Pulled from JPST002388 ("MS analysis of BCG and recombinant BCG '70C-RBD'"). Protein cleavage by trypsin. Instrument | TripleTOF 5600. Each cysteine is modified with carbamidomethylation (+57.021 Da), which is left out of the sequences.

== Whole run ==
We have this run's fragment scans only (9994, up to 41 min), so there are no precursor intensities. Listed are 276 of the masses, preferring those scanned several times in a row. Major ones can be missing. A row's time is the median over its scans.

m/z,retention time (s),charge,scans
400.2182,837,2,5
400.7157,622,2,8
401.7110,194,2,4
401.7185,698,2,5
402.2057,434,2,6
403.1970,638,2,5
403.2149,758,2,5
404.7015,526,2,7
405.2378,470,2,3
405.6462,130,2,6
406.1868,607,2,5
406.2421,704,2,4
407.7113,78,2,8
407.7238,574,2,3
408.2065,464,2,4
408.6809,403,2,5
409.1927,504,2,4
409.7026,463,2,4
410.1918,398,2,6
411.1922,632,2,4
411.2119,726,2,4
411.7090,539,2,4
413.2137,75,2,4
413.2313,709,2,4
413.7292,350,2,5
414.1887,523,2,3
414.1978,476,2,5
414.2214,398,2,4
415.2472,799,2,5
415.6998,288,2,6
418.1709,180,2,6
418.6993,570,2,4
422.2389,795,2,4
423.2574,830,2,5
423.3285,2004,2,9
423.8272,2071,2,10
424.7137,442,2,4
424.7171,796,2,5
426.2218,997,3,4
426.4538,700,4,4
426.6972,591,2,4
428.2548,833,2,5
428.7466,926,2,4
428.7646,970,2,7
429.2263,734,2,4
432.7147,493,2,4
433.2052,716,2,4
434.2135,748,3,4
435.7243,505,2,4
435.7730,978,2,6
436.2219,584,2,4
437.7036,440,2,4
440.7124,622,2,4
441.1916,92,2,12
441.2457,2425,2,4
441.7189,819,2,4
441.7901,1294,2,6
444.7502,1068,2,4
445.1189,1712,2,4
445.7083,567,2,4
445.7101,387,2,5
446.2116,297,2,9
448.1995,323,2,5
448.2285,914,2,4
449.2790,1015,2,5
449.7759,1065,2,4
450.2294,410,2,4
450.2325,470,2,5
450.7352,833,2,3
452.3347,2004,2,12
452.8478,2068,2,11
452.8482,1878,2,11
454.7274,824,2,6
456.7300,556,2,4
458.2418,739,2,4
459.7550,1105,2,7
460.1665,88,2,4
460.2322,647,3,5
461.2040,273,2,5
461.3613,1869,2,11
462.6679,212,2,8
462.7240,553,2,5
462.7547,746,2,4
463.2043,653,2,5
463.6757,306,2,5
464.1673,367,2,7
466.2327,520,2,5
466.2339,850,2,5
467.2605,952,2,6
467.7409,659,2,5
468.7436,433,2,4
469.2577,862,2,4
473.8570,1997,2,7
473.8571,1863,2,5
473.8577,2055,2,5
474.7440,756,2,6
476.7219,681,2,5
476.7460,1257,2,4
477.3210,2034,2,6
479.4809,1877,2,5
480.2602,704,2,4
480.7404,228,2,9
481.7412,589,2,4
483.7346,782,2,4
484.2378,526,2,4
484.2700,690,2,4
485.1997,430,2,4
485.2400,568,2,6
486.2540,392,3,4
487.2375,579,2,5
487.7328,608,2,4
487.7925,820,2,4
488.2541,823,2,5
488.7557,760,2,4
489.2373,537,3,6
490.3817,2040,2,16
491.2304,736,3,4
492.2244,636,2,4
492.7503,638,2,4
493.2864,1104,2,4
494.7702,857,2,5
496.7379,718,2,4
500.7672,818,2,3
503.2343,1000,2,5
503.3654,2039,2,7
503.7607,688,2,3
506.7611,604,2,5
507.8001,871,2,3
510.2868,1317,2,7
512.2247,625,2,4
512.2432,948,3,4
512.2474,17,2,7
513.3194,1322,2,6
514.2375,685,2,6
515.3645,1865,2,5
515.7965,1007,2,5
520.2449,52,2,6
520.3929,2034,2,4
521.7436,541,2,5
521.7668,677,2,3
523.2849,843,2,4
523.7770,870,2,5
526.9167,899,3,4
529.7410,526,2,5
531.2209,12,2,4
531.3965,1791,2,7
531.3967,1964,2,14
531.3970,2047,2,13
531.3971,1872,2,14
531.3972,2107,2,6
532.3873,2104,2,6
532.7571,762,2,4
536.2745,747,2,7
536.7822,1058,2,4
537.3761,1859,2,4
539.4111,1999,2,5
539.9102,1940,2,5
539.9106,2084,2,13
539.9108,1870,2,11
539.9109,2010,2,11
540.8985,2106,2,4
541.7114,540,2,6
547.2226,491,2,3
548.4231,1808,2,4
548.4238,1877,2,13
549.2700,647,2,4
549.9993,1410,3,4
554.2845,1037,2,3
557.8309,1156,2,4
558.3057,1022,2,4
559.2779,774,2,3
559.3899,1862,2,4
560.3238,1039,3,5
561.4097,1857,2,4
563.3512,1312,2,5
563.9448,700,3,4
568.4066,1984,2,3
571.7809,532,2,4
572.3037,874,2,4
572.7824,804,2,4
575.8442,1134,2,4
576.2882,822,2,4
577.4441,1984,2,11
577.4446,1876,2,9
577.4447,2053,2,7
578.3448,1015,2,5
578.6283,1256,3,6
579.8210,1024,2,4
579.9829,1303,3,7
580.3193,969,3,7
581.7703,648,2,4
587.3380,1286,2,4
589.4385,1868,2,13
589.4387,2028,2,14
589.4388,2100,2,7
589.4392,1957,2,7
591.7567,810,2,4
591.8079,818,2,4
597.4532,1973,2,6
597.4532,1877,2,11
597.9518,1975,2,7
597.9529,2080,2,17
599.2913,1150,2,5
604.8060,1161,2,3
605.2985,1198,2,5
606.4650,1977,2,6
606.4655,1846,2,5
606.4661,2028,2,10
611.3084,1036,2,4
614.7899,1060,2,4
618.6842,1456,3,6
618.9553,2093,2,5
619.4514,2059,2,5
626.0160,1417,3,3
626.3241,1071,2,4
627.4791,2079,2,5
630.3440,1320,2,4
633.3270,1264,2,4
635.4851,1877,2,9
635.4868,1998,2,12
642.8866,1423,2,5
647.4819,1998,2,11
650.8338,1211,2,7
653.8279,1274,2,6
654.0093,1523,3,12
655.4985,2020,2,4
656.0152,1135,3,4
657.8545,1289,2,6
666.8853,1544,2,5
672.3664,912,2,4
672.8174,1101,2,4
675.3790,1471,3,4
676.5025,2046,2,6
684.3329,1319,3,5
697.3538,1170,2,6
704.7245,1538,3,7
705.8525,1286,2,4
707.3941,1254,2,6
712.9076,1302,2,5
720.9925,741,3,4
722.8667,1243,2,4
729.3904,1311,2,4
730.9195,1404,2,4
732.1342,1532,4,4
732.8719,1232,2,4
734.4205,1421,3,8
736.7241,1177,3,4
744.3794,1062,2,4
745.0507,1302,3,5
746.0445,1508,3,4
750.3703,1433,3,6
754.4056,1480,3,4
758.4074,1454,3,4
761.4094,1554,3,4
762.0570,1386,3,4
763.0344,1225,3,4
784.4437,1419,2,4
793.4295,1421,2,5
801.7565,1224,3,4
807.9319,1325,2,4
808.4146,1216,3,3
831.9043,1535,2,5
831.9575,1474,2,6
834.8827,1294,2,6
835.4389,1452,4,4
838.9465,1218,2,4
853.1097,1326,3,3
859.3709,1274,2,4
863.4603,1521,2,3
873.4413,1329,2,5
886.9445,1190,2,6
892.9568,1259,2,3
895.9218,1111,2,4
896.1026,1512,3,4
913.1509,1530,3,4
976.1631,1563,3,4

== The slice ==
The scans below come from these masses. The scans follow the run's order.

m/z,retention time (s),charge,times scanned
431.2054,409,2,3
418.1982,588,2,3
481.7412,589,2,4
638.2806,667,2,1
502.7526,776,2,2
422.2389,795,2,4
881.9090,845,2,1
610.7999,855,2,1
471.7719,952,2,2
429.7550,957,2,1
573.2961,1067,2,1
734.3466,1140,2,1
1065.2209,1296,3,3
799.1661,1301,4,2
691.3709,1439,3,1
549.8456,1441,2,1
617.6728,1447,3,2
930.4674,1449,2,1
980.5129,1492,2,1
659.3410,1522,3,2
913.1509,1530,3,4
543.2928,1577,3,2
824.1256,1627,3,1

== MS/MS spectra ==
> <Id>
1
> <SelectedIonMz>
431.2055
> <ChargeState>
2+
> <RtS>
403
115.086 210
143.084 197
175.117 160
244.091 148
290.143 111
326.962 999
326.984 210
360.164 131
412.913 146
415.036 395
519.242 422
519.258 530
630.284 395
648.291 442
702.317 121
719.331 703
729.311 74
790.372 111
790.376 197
Possible peptides: {"AAAETQDR": "99%"}
Matched peaks: y6 = 719.331, y4 = 519.258, y5 = 648.291, y5-H2O = 630.284, a2 = 115.086, b2 = 143.084, y1 = 175.117, internal QD = 244.091, y6++ = 360.164, y6-NH3 = 702.317, y2 = 290.143, y7 = 790.372

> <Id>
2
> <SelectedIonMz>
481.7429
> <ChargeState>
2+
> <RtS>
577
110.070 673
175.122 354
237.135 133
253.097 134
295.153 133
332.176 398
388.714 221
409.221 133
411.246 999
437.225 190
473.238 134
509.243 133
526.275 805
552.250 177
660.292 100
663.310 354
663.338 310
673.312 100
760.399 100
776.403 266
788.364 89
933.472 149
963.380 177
Possible peptides: {"GELHDVHR": "99%"}
Matched peaks: y3 = 411.246, y4 = 526.275, H immonium = 110.070, y5++ = 332.176, y1 = 175.122, y5 = 663.338, y6 = 776.403, y6++ = 388.714, b4 = 437.225, b5 = 552.250, internal HD = 253.097, prec-NH3++ = 473.238, internal VH = 237.135, y2-NH3 = 295.153, a4 = 409.221, y4-NH3 = 509.243, b7 = 788.364

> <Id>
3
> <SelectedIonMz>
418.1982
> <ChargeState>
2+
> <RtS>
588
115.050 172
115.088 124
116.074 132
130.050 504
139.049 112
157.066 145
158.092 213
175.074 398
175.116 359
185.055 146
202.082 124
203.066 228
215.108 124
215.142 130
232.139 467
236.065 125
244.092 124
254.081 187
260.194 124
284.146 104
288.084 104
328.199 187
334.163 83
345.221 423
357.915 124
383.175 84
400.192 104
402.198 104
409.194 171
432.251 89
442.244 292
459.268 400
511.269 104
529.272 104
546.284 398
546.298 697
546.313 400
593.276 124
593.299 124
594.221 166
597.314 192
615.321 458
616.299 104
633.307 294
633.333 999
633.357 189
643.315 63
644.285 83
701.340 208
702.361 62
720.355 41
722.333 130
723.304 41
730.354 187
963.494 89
Possible peptides: {"DSSSNLGR": "99%"}
Matched peaks: y6 = 633.333, y5 = 546.298, y2 = 232.139, y6-H2O = 615.321, y3 = 345.221, y4 = 459.268, a2 = 175.074, y1 = 175.116, y4-NH3 = 442.244, b2 = 203.066, y1-NH3 = 158.092, y3-NH3 = 328.199, prec-H2O++ = 409.194, b2-H2O = 185.055, internal SN = 202.082, y2-NH3 = 215.108, y5-NH3 = 529.272, internal SSNL = 402.198, y6-NH3 = 616.299, y7-H2O = 702.361, y7 = 720.355

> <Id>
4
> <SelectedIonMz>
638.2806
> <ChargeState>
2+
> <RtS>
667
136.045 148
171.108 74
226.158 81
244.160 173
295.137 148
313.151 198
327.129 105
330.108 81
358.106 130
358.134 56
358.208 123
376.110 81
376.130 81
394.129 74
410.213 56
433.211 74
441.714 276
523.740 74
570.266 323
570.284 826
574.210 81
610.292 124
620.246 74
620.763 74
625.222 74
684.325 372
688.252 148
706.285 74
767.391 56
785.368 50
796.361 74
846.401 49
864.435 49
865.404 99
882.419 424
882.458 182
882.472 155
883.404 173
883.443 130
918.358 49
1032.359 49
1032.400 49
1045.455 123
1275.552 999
Possible peptides: {"ETM[Dioxidation]PTNPDNPK": "90%"}
Matched peaks: prec = 1275.552, y5 = 570.284, y8 = 882.419, y6 = 684.325, y8++ = 441.714, internal PTN = 313.151, y2 = 244.160, internal PTN-H2O = 295.137, b6-H2O = 688.252, y3 = 358.208, y9 = 1045.455, internal NPD = 327.129, y8-NH3 = 865.404, y2-H2O = 226.158, b3-H2O = 376.110, b5-H2O = 574.210, b3 = 394.129, y8-NH3++ = 433.211, b6 = 706.285, y7-H2O = 767.391, y7 = 785.368, y8-H2O = 864.435, b8 = 918.358, b9 = 1032.400

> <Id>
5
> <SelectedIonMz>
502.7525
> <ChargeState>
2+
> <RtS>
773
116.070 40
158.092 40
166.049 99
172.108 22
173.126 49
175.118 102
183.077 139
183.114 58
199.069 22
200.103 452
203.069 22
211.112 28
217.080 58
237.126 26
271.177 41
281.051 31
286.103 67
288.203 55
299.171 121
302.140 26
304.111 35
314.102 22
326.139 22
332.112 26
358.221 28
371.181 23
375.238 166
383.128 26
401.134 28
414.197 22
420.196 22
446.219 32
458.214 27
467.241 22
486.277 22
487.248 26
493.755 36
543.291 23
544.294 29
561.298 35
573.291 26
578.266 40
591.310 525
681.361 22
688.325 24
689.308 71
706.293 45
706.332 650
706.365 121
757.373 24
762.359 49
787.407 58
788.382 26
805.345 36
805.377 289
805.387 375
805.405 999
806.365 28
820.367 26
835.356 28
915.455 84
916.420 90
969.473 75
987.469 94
Possible peptides: {"AQVDSESLR": "99%"}
Matched peaks: y7 = 805.405, y6 = 706.332, y5 = 591.310, b2 = 200.103, y3 = 375.238, b2-NH3 = 183.077, b3 = 299.171, y1 = 175.118, y8-H2O = 915.455, y6-NH3 = 689.308, internal SES-H2O = 286.103, internal SE = 217.080, y2 = 288.203, a3 = 271.177, y1-NH3 = 158.092, prec-H2O++ = 493.755, internal SES = 304.111, y4-NH3 = 487.248, internal VDS = 302.140, internal DSE = 332.112, y5-H2O = 573.291, y7-NH3 = 788.382, y6-H2O = 688.325, internal DS = 203.069, a2 = 172.108, internal SE-H2O = 199.069, internal DSE-H2O = 314.102, b4 = 414.197, y8++ = 467.241

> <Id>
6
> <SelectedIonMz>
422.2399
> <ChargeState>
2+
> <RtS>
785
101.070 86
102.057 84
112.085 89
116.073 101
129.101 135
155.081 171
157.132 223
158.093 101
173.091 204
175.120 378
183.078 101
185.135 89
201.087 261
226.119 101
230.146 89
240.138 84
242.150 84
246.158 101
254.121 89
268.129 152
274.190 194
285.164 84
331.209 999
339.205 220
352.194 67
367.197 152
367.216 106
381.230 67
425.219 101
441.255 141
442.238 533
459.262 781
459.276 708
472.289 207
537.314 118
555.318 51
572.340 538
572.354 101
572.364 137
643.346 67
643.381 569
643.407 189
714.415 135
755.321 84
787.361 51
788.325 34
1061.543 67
Possible peptides: {"EAALQGVR": "90%"}
Matched peaks: y3 = 331.209, y4 = 459.262, y6 = 643.381, y4-NH3 = 442.238, y1 = 175.120, b2 = 201.087, a2 = 173.091, y2 = 274.190, b4-H2O = 367.197, y4-H2O = 441.255, y7 = 714.415, y1-NH3 = 158.093, b2-H2O = 183.078, y5 = 572.354, b3-H2O = 254.121, R-NH3 immonium = 112.085, y4++ = 230.146, Q immonium = 101.070, a1 = 102.057, internal LQ = 242.150, y5-NH3 = 555.318

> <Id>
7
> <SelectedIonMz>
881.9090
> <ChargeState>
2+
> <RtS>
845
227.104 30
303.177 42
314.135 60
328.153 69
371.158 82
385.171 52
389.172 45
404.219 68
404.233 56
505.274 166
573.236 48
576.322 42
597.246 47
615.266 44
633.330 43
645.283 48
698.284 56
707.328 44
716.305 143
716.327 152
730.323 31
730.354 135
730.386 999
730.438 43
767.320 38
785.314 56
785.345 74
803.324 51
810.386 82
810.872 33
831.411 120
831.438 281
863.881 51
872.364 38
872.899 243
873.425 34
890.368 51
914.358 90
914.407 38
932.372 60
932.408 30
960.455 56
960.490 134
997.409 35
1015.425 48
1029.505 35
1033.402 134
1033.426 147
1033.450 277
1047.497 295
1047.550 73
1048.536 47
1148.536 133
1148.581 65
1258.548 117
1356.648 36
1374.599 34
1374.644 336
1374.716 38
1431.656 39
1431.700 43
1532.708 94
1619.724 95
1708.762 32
Possible peptides: {"[Acetyl]-TSTGPETSETPGATTQR": "99%"}
Matched peaks: y7 = 730.386, y13 = 1374.644, y10 = 1047.497, y8 = 831.438, prec-H2O++ = 872.899, y4 = 505.274, y14++ = 716.327, b10 = 1033.426, b7 = 716.305, y9 = 960.490, y11 = 1148.536, b13 = 1258.548, y16 = 1619.724, y15 = 1532.708, b9-H2O = 914.358, y16++ = 810.386, b4-H2O = 371.158, b8-H2O = 785.345, internal PET = 328.153, y3 = 404.219, b3-H2O = 314.135, b9 = 932.372, b7-H2O = 698.284, internal TGPE = 385.171, b8 = 803.324, b10-H2O = 1015.425, b6-H2O = 597.246, b4 = 389.172, y14-H2O++ = 707.328, b6 = 615.266, y6 = 633.330, y2 = 303.177, y5 = 576.322, y14 = 1431.656, y13-H2O = 1356.648, y10-H2O = 1029.505, prec-NH3++ = 873.425, internal PE = 227.104

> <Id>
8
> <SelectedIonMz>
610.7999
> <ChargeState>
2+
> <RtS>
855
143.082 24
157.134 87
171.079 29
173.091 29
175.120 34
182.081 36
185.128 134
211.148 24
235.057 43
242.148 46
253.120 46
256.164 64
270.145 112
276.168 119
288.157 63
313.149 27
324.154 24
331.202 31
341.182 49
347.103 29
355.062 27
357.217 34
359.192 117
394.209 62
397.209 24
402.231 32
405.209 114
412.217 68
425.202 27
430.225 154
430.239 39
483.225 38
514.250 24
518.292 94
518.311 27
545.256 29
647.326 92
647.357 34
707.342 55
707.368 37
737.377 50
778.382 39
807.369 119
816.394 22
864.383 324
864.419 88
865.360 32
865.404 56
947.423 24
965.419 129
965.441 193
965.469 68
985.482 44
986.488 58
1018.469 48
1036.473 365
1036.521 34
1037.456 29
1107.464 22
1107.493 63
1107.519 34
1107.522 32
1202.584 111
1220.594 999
Possible peptides: {"LAATGCEIETR": "99%"}
Matched peaks: prec = 1220.594, y9 = 1036.473, y7 = 864.383, y8 = 965.441, b2 = 185.128, y6 = 807.369, y2 = 276.168, y3 = 405.209, y4 = 518.292, y5 = 647.326, a2 = 157.134, b3 = 256.164, y9-H2O = 1018.469, y8++ = 483.225, b4 = 357.217, y10 = 1107.519, y1 = 175.120, y10-H2O++ = 545.256, internal GCE = 347.103, y8-H2O = 947.423, b8 = 816.394

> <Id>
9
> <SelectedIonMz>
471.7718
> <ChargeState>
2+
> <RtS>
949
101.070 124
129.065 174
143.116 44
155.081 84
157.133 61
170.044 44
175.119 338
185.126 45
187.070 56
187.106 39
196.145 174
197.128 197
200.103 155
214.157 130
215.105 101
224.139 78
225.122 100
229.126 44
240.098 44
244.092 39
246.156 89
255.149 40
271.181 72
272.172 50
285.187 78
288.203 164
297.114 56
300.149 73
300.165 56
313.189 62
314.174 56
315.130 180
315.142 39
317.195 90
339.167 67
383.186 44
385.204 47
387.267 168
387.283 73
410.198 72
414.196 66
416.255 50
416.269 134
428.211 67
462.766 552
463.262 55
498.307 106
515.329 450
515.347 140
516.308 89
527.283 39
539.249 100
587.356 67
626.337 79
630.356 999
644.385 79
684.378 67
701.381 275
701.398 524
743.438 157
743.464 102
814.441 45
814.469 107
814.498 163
Possible peptides: {"GAAIDVVAAR": "99%"}
Matched peaks: y6 = 630.356, prec-H2O++ = 462.766, y5 = 515.329, y1 = 175.119, b2 = 129.065, y7 = 743.438, b3 = 200.103, a2 = 101.070, y8 = 814.469, y5-NH3 = 498.307, internal DV = 215.105, y3 = 317.195, y2 = 246.156, b7 = 626.337, a4 = 285.187, b5-H2O = 410.198, b5 = 428.211, b4 = 313.189, internal AI-CO = 157.133, y3-NH3 = 300.165, internal DVV = 314.174, prec-NH3++ = 463.262, y4 = 416.255, internal DVVA = 385.204, internal AI = 185.126, y2-NH3 = 229.126, b6 = 527.283, internal DV-CO = 187.106
Apparently also in the isolation window: QINAEVLR/2 at m/z 471.77, with y2 = 288.203, y3 = 387.267, y4 = 516.308, y5 = 587.356, y6 = 701.398

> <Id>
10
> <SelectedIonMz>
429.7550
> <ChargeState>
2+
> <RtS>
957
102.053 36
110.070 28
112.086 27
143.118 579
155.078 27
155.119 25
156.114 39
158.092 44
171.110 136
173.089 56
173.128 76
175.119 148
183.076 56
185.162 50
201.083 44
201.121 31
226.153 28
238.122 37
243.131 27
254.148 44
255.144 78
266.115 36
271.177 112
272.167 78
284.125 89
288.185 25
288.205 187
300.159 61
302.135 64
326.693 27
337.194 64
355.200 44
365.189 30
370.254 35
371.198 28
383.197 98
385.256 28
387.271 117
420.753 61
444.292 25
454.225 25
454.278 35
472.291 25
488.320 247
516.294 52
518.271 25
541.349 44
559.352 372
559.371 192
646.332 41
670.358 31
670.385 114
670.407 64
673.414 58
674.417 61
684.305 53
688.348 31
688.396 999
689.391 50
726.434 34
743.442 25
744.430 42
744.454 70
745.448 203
Possible peptides: {"GIEATVIR": "99%"}
Matched peaks: y6 = 688.396, a2 = 143.118, y5 = 559.352, y4 = 488.320, y2 = 288.205, y1 = 175.119, b2 = 171.110, y3 = 387.271, y6-H2O = 670.385, y2-NH3 = 271.177, internal EAT-H2O = 284.125, a3 = 272.167, internal TV-CO = 173.128, internal EAT = 302.135, prec-H2O++ = 420.753, b3 = 300.159, internal AT = 173.089, internal EA-H2O = 183.076, y6 isotope = 689.391, y1-NH3 = 158.092, y5-H2O = 541.349, internal EA = 201.083, E immonium = 102.053, y3-NH3 = 370.254, internal TV = 201.121, b4 = 371.198, internal IE = 243.131, R-NH3 immonium = 112.086, internal AT-H2O = 155.078, b5-H2O = 454.225

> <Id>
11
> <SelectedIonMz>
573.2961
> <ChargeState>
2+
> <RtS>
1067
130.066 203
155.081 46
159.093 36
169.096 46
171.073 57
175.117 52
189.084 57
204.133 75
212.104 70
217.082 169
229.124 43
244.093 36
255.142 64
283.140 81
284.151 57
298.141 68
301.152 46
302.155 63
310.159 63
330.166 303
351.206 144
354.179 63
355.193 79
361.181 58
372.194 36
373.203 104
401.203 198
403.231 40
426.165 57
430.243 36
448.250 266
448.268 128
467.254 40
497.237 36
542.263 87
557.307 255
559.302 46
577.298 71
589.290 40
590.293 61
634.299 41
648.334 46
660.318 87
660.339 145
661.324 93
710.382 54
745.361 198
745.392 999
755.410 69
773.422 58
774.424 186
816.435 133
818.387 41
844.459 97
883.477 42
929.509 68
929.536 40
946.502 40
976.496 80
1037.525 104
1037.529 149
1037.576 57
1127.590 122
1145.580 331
Possible peptides: {"TDLAPAEPFGK": "99%"}
Matched peaks: y7 = 745.392, prec = 1145.580, b3 = 330.166, y4 = 448.250, b4 = 401.203, b2 = 217.082, y3 = 351.206, y8 = 816.435, y7++ = 373.203, internal PAEPF = 542.263, y2 = 204.133, y5 = 577.298, internal PAE = 298.141, y9 = 929.509, internal PFG = 302.155, a2 = 189.084, y5-H2O = 559.302, y6 = 648.334, y4-H2O = 430.243

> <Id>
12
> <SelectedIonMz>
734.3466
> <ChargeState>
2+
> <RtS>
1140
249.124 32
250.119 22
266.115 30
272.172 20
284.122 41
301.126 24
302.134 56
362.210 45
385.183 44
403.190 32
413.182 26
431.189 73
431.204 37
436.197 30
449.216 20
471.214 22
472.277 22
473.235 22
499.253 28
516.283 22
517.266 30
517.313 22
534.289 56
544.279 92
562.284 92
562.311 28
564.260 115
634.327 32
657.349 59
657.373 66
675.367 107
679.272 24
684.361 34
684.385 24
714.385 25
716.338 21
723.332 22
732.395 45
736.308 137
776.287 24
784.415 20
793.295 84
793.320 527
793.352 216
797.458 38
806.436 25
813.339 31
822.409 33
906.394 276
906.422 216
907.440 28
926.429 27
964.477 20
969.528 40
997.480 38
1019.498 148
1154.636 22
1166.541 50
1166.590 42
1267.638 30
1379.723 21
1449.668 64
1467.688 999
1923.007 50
Possible peptides: {"EATFLIGGDQCTR": "99%"}
Matched peaks: prec = 1467.688, y7 = 793.320, y8 = 906.422, y9 = 1019.498, y6 = 736.308, y4 = 564.260, b6 = 675.367, b5 = 562.284, b5-H2O = 544.279, b4-H2O = 431.189, b6-H2O = 657.349, b3 = 302.134, a5 = 534.289, y10 = 1166.541, internal TFL = 362.210, b7 = 732.395, b3-H2O = 284.122, internal TF = 249.124, y11++ = 634.327, y3 = 436.197, y11 = 1267.638, y8 isotope = 907.440, b7-H2O = 714.385, y5 = 679.272, y7-NH3 = 776.287, b4 = 449.216

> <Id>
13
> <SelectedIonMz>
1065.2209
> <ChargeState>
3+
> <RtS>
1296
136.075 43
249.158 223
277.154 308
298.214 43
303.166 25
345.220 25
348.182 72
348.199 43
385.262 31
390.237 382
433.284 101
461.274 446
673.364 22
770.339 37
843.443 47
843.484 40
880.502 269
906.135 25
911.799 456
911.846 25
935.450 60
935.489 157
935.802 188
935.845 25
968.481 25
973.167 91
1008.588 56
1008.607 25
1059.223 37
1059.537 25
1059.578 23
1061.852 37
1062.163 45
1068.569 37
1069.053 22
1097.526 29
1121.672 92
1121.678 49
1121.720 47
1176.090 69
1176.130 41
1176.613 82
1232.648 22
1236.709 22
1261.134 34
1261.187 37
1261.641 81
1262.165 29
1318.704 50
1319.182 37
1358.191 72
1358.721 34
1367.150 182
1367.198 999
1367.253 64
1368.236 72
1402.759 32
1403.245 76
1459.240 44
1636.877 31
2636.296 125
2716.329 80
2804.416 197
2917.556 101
Possible peptides: {"YIIAPN[Deamidated]GLSQGDVVESGANADIKPGNNLPLR": "85%"}
Matched peaks: y27++ = 1367.198, b4 = 461.274, b3 = 390.237, b2 = 277.154, y8 = 880.502, a2 = 249.158, y28 = 2804.416, y28+++ = 935.489, y26 = 2636.296, a4 = 433.284, y29 = 2917.556, y29+++ = 973.167, y25++ isotope = 1261.641, y27-NH3 = 2716.329, y28++ isotope = 1403.245, y27-H2O++ = 1358.191, y23++ = 1176.090, y9 = 1008.588, y26++ = 1318.704, y10 = 1121.678, b8 = 843.443, y29++ = 1459.240, internal IIA = 298.214, Y immonium = 136.075, y21++ = 1068.569, prec-H2O+++ = 1059.223, y25++ = 1261.134, y27-NH3++ = 1358.721, y28++ = 1402.759, y3 = 385.262, y16 = 1636.877, b11-H2O = 1097.526, prec-NH3+++ = 1059.537, y24++ = 1232.648, b6 = 673.364, y21++ isotope = 1069.053, y11 = 1236.709

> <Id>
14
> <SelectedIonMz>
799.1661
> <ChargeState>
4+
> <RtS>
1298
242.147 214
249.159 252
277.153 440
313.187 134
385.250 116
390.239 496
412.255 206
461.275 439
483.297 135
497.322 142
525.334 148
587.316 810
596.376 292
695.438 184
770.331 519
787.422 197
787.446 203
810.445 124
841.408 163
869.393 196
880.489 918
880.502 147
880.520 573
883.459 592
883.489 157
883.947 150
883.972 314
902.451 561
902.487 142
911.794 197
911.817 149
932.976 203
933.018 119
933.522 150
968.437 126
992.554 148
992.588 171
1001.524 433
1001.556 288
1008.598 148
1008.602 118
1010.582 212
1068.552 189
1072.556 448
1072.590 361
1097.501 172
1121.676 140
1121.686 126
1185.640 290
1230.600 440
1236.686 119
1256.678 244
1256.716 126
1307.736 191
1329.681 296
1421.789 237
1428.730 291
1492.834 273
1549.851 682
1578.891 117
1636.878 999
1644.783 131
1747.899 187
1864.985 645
The same neutral mass as scan 13, in a different charge state and at about the same time. The peaks in common include scan 13's b3, b4, y8, y9, y10, y11, y16 and y21++.
Possible peptides: {"YIIAPN[Deamidated]GLSQGDVVESGANADIKPGNNLPLR": "90%"}
Matched peaks: y16 = 1636.878, y15 = 1549.851, y18 = 1864.985, y17++ = 883.459, b3 = 390.239, b2 = 277.153, b12 = 1230.600, b4 = 461.275, y17++ isotope = 883.972, b13 = 1329.681, b14 = 1428.730, y14 = 1492.834, a2 = 249.159, y13 = 1421.789, y27+++ = 911.794, y12 = 1307.736, y21++ = 1068.552, y17-H2O = 1747.899, y17++ isotope = 883.947, y9 = 1008.598, y8 = 880.502, y10 = 1121.676, b16 = 1644.783, y16-NH3++ = 810.445, y11 = 1236.686, y3 = 385.250

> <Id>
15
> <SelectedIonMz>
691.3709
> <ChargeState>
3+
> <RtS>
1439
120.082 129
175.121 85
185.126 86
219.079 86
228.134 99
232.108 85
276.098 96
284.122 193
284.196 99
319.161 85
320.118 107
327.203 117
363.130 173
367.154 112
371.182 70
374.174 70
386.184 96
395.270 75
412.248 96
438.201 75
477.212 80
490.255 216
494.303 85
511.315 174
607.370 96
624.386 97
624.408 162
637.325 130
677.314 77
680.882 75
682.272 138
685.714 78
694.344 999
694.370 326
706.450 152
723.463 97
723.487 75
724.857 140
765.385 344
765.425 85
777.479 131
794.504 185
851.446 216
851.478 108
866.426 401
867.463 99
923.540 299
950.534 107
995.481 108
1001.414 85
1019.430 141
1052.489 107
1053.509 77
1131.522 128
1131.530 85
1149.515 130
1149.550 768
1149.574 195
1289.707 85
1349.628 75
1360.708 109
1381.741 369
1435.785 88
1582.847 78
Possible peptides: {"ALVLNLVAEPGETAGFSVER": "99%"}
Matched peaks: y6 = 694.344, y11 = 1149.550, y8 = 866.426, y7 = 765.385, b9 = 923.540, y4 = 490.255, internal EPG = 284.122, b8 = 794.504, b5 = 511.315, b6 = 624.408, b7-NH3 = 706.450, y14++ = 724.857, b8-NH3 = 777.479, y5 = 637.325, F immonium = 120.082, internal VLN = 327.203, b14-H2O = 1360.708, y9 = 995.481, y10 = 1052.489, b3 = 284.196, internal LN = 228.134, b6-NH3 = 607.370, b15 = 1435.785, b2 = 185.126, b5-NH3 = 494.303, y1 = 175.121, y5++ = 319.161, y11-H2O = 1131.530, b13-H2O = 1289.707, prec-NH3+++ = 685.714, b16 = 1582.847, y10 isotope = 1053.509, y6-NH3 = 677.314, b7 = 723.487, y13 = 1349.628

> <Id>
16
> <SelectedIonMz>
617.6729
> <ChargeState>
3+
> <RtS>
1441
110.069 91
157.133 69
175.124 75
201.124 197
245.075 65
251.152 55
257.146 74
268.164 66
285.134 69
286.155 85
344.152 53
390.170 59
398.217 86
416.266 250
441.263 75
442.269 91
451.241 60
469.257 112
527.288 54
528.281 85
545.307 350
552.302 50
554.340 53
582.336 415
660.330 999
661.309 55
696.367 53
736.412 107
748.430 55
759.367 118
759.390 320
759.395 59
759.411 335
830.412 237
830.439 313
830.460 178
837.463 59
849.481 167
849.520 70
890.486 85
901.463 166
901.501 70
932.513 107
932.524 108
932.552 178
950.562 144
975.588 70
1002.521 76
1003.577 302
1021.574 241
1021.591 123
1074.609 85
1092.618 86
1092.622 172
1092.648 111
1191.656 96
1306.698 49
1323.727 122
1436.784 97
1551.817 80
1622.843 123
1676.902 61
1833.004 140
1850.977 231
Possible peptides: {"AIFHLPGLTAAVDELQR": "99%"}
Matched peaks: y5 = 660.330, b5 = 582.336, y4 = 545.307, y7 = 830.439, b10-H2O = 1003.577, y3 = 416.266, b8 = 849.481, y8 = 901.463, b9 = 950.562, b10 = 1021.591, b4 = 469.257, b9-H2O = 932.524, b7 = 736.412, b12 = 1191.656, H immonium = 110.069, internal IFH = 398.217, b11 = 1092.618, y4-NH3 = 528.281, b11-H2O = 1074.609, y2-NH3 = 286.155, y16++ = 890.486, y9 = 1002.521, y1 = 175.124, a4 = 441.263, a2 = 157.133, internal FH = 285.134, internal LPG = 268.164, internal DE = 245.075, b16 = 1676.902, y8++ = 451.241, y6 = 759.395, internal HL = 251.152, y4-H2O = 527.288, a5 = 554.340, b13 = 1306.698

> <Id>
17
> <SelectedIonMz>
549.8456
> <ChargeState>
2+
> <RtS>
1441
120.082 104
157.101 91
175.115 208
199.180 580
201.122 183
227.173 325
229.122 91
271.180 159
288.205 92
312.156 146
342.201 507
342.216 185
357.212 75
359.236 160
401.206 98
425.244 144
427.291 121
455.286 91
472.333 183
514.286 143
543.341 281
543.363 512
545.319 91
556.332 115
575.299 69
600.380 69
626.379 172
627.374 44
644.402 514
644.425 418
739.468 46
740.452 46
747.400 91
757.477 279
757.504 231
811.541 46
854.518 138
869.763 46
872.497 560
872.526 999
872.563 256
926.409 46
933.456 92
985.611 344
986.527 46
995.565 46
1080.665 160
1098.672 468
Possible peptides: {"LLDLTAIALR": "99%"}
Matched peaks: y8 = 872.526, a2 = 199.180, y6 = 644.402, y5 = 543.363, b3 = 342.201, y9 = 985.611, b2 = 227.173, y7 = 757.504, y1 = 175.115, y3-NH3 = 342.216, internal LD-CO = 201.122, y4 = 472.333, y6-H2O = 626.379, y3 = 359.236, y2-NH3 = 271.180, y8-H2O = 854.518, a4 = 427.291, b5 = 556.332, internal DLTA = 401.206, y2 = 288.205, internal LD = 229.122, b4 = 455.286, internal TAIA = 357.212, y7-H2O = 739.468, b7 = 740.452, b6 = 627.374

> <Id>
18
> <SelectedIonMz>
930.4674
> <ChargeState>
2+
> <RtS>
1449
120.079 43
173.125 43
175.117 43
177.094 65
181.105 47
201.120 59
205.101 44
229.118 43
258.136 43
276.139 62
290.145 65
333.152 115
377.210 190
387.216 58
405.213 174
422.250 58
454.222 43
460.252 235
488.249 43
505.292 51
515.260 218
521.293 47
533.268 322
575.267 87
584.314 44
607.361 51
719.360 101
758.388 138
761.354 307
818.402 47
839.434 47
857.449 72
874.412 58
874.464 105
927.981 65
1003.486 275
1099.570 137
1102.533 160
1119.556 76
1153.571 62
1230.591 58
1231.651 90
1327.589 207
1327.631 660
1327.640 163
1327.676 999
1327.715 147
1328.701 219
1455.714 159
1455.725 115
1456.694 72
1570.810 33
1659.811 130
Possible peptides: {"SIGFQPQVEIWDGIDR": "99%"}
Matched peaks: y11 = 1327.676, b5 = 533.268, y6 = 761.354, y8 = 1003.486, y4 = 460.252, y11 isotope = 1328.701, b5-H2O = 515.260, b4 = 405.213, y9 = 1102.533, b7 = 758.388, b10 = 1099.570, y14 = 1659.811, internal GFQ = 333.152, y12 = 1455.725, y7 = 874.464, y12-H2O++ = 719.360, y5 = 575.267, b8 = 857.449, y2 = 290.145, internal FQ = 276.139, b2 = 201.120, b4-H2O = 387.216, y10 = 1230.591, b8-H2O = 839.434, internal GF = 205.101, F immonium = 120.079, a2 = 173.125, y1 = 175.117, internal VE = 229.118, b3 = 258.136, internal PQVE = 454.222, b14 = 1570.810

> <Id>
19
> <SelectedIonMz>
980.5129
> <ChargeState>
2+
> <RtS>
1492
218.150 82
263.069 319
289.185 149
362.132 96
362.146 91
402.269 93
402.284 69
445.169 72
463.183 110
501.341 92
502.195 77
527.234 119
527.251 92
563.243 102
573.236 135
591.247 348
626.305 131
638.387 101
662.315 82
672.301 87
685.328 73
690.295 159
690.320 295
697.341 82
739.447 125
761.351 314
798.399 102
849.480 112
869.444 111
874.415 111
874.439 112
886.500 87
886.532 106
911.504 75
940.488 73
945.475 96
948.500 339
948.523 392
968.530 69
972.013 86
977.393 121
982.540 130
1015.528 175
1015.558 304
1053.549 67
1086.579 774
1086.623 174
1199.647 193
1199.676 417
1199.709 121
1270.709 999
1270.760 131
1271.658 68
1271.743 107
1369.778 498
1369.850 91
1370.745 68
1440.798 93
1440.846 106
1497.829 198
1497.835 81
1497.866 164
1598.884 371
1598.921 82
Possible peptides: {"DM[Oxidation]VTGAVALAEFTHVIAAK": "99%"}
Matched peaks: y12 = 1270.709, y10 = 1086.579, y13 = 1369.778, y11 = 1199.676, y16 = 1598.884, b6 = 591.247, prec-CH4SO++ = 948.500, b2 = 263.069, b8 = 761.351, y9 = 1015.558, b7 = 690.320, y3 = 289.185, b6-H2O = 573.236, b7-CH4SO = 626.305, y7 = 739.447, y17++ = 849.480, b9 = 874.439, b4 = 463.183, a6 = 563.243, y6 = 638.387, b3 = 362.132, b10 = 945.475, y4 = 402.269, y14 = 1440.798, y5 = 501.341, b6-CH4SO = 527.251, b7-H2O = 672.301, y8 = 886.500, prec-NH3++ = 972.013, b8-CH4SO = 697.341, y2 = 218.150, a7 = 662.315, y15 = 1497.835, b5-H2O = 502.195, b4-H2O = 445.169

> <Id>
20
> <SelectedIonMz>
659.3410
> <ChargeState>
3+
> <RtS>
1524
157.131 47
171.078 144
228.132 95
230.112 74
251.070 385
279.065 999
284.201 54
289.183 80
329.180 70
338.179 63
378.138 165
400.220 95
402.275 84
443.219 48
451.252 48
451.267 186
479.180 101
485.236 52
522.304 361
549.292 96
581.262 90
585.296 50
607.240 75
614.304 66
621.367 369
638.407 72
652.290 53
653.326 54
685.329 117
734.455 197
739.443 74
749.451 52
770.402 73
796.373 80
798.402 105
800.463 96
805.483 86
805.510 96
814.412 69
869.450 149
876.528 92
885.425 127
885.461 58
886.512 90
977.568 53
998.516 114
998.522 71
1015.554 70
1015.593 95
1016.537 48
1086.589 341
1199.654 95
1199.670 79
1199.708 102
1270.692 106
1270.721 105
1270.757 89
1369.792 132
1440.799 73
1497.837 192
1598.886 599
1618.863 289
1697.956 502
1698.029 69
Against scan 19, the neutral mass is about 15.99 Da heavier. Shared peaks include that scan's y9, y10, y11, y12, y13, y14, y15 and y16. Moved by the same mass: scan 19's b2 to 279.065, b4 to 479.180, b6 to 607.240.
Possible peptides: {"DM[Dioxidation]VTGAVALAEFTHVIAAK": "85%"}
Matched peaks: b2 = 279.065, y16 = 1598.886, y17 = 1697.956, a2 = 251.070, y6-NH3 = 621.367, y10 = 1086.589, y15 = 1497.837, internal THVI = 451.267, b3 = 378.138, y13 = 1369.792, y12 = 1270.721, b4 = 479.180, internal GAV = 228.132, y8 = 886.512, y4 = 402.275, y3 = 289.183, y11 = 1199.670, b6 = 607.240, internal TGA = 230.112, y7 = 739.443, y14 = 1440.799, y6 = 638.407, y9-NH3 = 998.522, internal VTGA = 329.180, y9 = 1015.554, internal THV = 338.179, internal VAL = 284.201, prec-H2O+++ = 653.326

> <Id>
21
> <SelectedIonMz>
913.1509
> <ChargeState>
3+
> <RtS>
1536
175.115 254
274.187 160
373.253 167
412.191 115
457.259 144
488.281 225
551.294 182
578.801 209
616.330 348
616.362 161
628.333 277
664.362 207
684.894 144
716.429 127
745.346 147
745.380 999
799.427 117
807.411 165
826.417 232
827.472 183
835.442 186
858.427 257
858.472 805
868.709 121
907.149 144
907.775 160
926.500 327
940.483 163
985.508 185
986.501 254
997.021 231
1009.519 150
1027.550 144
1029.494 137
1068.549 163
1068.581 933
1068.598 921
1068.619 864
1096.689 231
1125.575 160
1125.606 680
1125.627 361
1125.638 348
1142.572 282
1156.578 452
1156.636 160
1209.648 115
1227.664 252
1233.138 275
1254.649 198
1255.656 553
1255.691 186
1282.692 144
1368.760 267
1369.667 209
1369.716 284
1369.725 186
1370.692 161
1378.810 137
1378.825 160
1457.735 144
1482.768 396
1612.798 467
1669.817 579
Possible peptides: {"LIGATAHYVTEVLDEGPIIEQDVVR": "99%"}
Matched peaks: y6 = 745.380, y9 = 1068.598, y7 = 858.472, b16 = 1669.817, b12 = 1255.656, b15 = 1612.798, b11 = 1156.578, y13 = 1482.768, y10 = 1125.627, y5 = 616.330, b9 = 926.500, y12 = 1369.716, b12++ = 628.333, b13 = 1368.760, y1 = 175.115, y22++ = 1227.664, b16-H2O++ = 826.417, b19++ = 997.021, y4 = 488.281, b11++ = 578.801, b7 = 664.362, y11 = 1254.649, b16++ = 835.442, y3 = 373.253, b18++ = 940.483, y2 = 274.187, b21++ = 1125.575, b10-H2O = 1009.519, b13++ = 684.894, prec-H2O+++ = 907.149, b10 = 1027.550

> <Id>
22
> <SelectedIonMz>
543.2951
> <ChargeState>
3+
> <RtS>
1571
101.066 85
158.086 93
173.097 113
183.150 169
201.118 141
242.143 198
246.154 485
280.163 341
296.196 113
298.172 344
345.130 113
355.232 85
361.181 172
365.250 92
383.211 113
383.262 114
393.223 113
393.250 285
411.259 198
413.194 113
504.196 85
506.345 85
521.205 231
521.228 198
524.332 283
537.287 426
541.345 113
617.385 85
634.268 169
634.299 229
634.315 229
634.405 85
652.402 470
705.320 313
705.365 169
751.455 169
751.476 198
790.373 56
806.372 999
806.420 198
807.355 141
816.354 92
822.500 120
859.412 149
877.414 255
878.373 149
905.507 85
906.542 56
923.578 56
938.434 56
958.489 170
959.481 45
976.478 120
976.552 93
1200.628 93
Possible peptides: {"PISILQVATAICDAR": "90%"}
Matched peaks: y7 = 806.372, y2 = 246.154, b6 = 652.402, prec-H2O+++ = 537.287, b3 = 298.172, b3-H2O = 280.163, y6 = 705.320, b4-H2O = 393.250, b5 = 524.332, y8 = 877.414, y4 = 521.205, y5 = 634.299, b4 = 411.259, b7 = 751.476, y3 = 361.181, y9-H2O = 958.489, a2 = 183.150, y8-H2O = 859.412, internal IS = 201.118, b8 = 822.500, y9 = 976.478, a4 = 383.262, b10-H2O = 976.552, y1-NH3 = 158.086, y11-NH3 = 1200.628, b6-H2O = 634.405, internal ILQ = 355.232, y4-NH3 = 504.196, b5-H2O = 506.345, b9-H2O = 905.507, b9-NH3 = 906.542, b9 = 923.578, y9-NH3 = 959.481

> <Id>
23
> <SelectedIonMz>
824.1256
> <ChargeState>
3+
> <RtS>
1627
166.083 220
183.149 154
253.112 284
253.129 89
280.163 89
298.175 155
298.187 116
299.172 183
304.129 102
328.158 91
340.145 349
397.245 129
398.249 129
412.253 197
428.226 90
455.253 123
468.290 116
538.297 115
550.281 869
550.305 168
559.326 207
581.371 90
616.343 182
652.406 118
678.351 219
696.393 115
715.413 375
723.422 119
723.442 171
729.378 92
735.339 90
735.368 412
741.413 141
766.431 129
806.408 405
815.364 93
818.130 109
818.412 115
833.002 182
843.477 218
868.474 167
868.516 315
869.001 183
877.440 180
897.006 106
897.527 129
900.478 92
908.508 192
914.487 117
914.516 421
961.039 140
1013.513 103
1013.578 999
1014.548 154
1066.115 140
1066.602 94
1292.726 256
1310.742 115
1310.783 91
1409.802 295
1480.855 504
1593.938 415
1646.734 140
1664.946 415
Possible peptides: {"VAQIFGVQAVPTVVALAAGQPISSF": "99%"}
Matched peaks: b10 = 1013.578, y5 = 550.281, b15 = 1480.855, b9 = 914.516, b16 = 1593.938, b17 = 1664.946, y7 = 735.368, y8 = 806.408, b7 = 715.413, y3 = 340.145, b14 = 1409.802, y2 = 253.112, b13-H2O = 1292.726, y1 = 166.083, y6 = 678.351, b8 = 843.477, b5 = 559.326, b4 = 412.253, b3 = 299.172, b6 = 616.343, y9 = 877.440, internal VPT = 298.175, internal VPTV = 397.245, b13 = 1310.742, prec-H2O+++ = 818.130, internal AAGQ = 328.158, internal PTVVAL = 581.371, internal VPT-H2O = 280.163

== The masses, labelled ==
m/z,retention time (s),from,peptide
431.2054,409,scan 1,AAAETQDR
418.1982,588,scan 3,DSSSNLGR
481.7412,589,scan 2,GELHDVHR
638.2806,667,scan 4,ETM[Dioxidation]PTNPDNPK
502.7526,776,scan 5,AQVDSESLR
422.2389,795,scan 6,EAALQGVR
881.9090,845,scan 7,[Acetyl]-TSTGPETSETPGATTQR
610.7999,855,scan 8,LAATGCEIETR
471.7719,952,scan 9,GAAIDVVAAR
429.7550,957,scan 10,GIEATVIR
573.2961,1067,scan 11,TDLAPAEPFGK
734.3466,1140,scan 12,EATFLIGGDQCTR
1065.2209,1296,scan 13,YIIAPN[Deamidated]GLSQGDVVESGANADIKPGNNLPLR
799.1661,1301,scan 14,YIIAPN[Deamidated]GLSQGDVVESGANADIKPGNNLPLR
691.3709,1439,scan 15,ALVLNLVAEPGETAGFSVER
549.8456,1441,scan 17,LLDLTAIALR
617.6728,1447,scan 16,AIFHLPGLTAAVDELQR
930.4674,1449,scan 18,SIGFQPQVEIWDGIDR
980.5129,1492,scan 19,DM[Oxidation]VTGAVALAEFTHVIAAK
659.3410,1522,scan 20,DM[Dioxidation]VTGAVALAEFTHVIAAK
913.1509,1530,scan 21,LIGATAHYVTEVLDEGPIIEQDVVR
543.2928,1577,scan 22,PISILQVATAICDAR
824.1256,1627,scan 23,VAQIFGVQAVPTVVALAAGQPISSF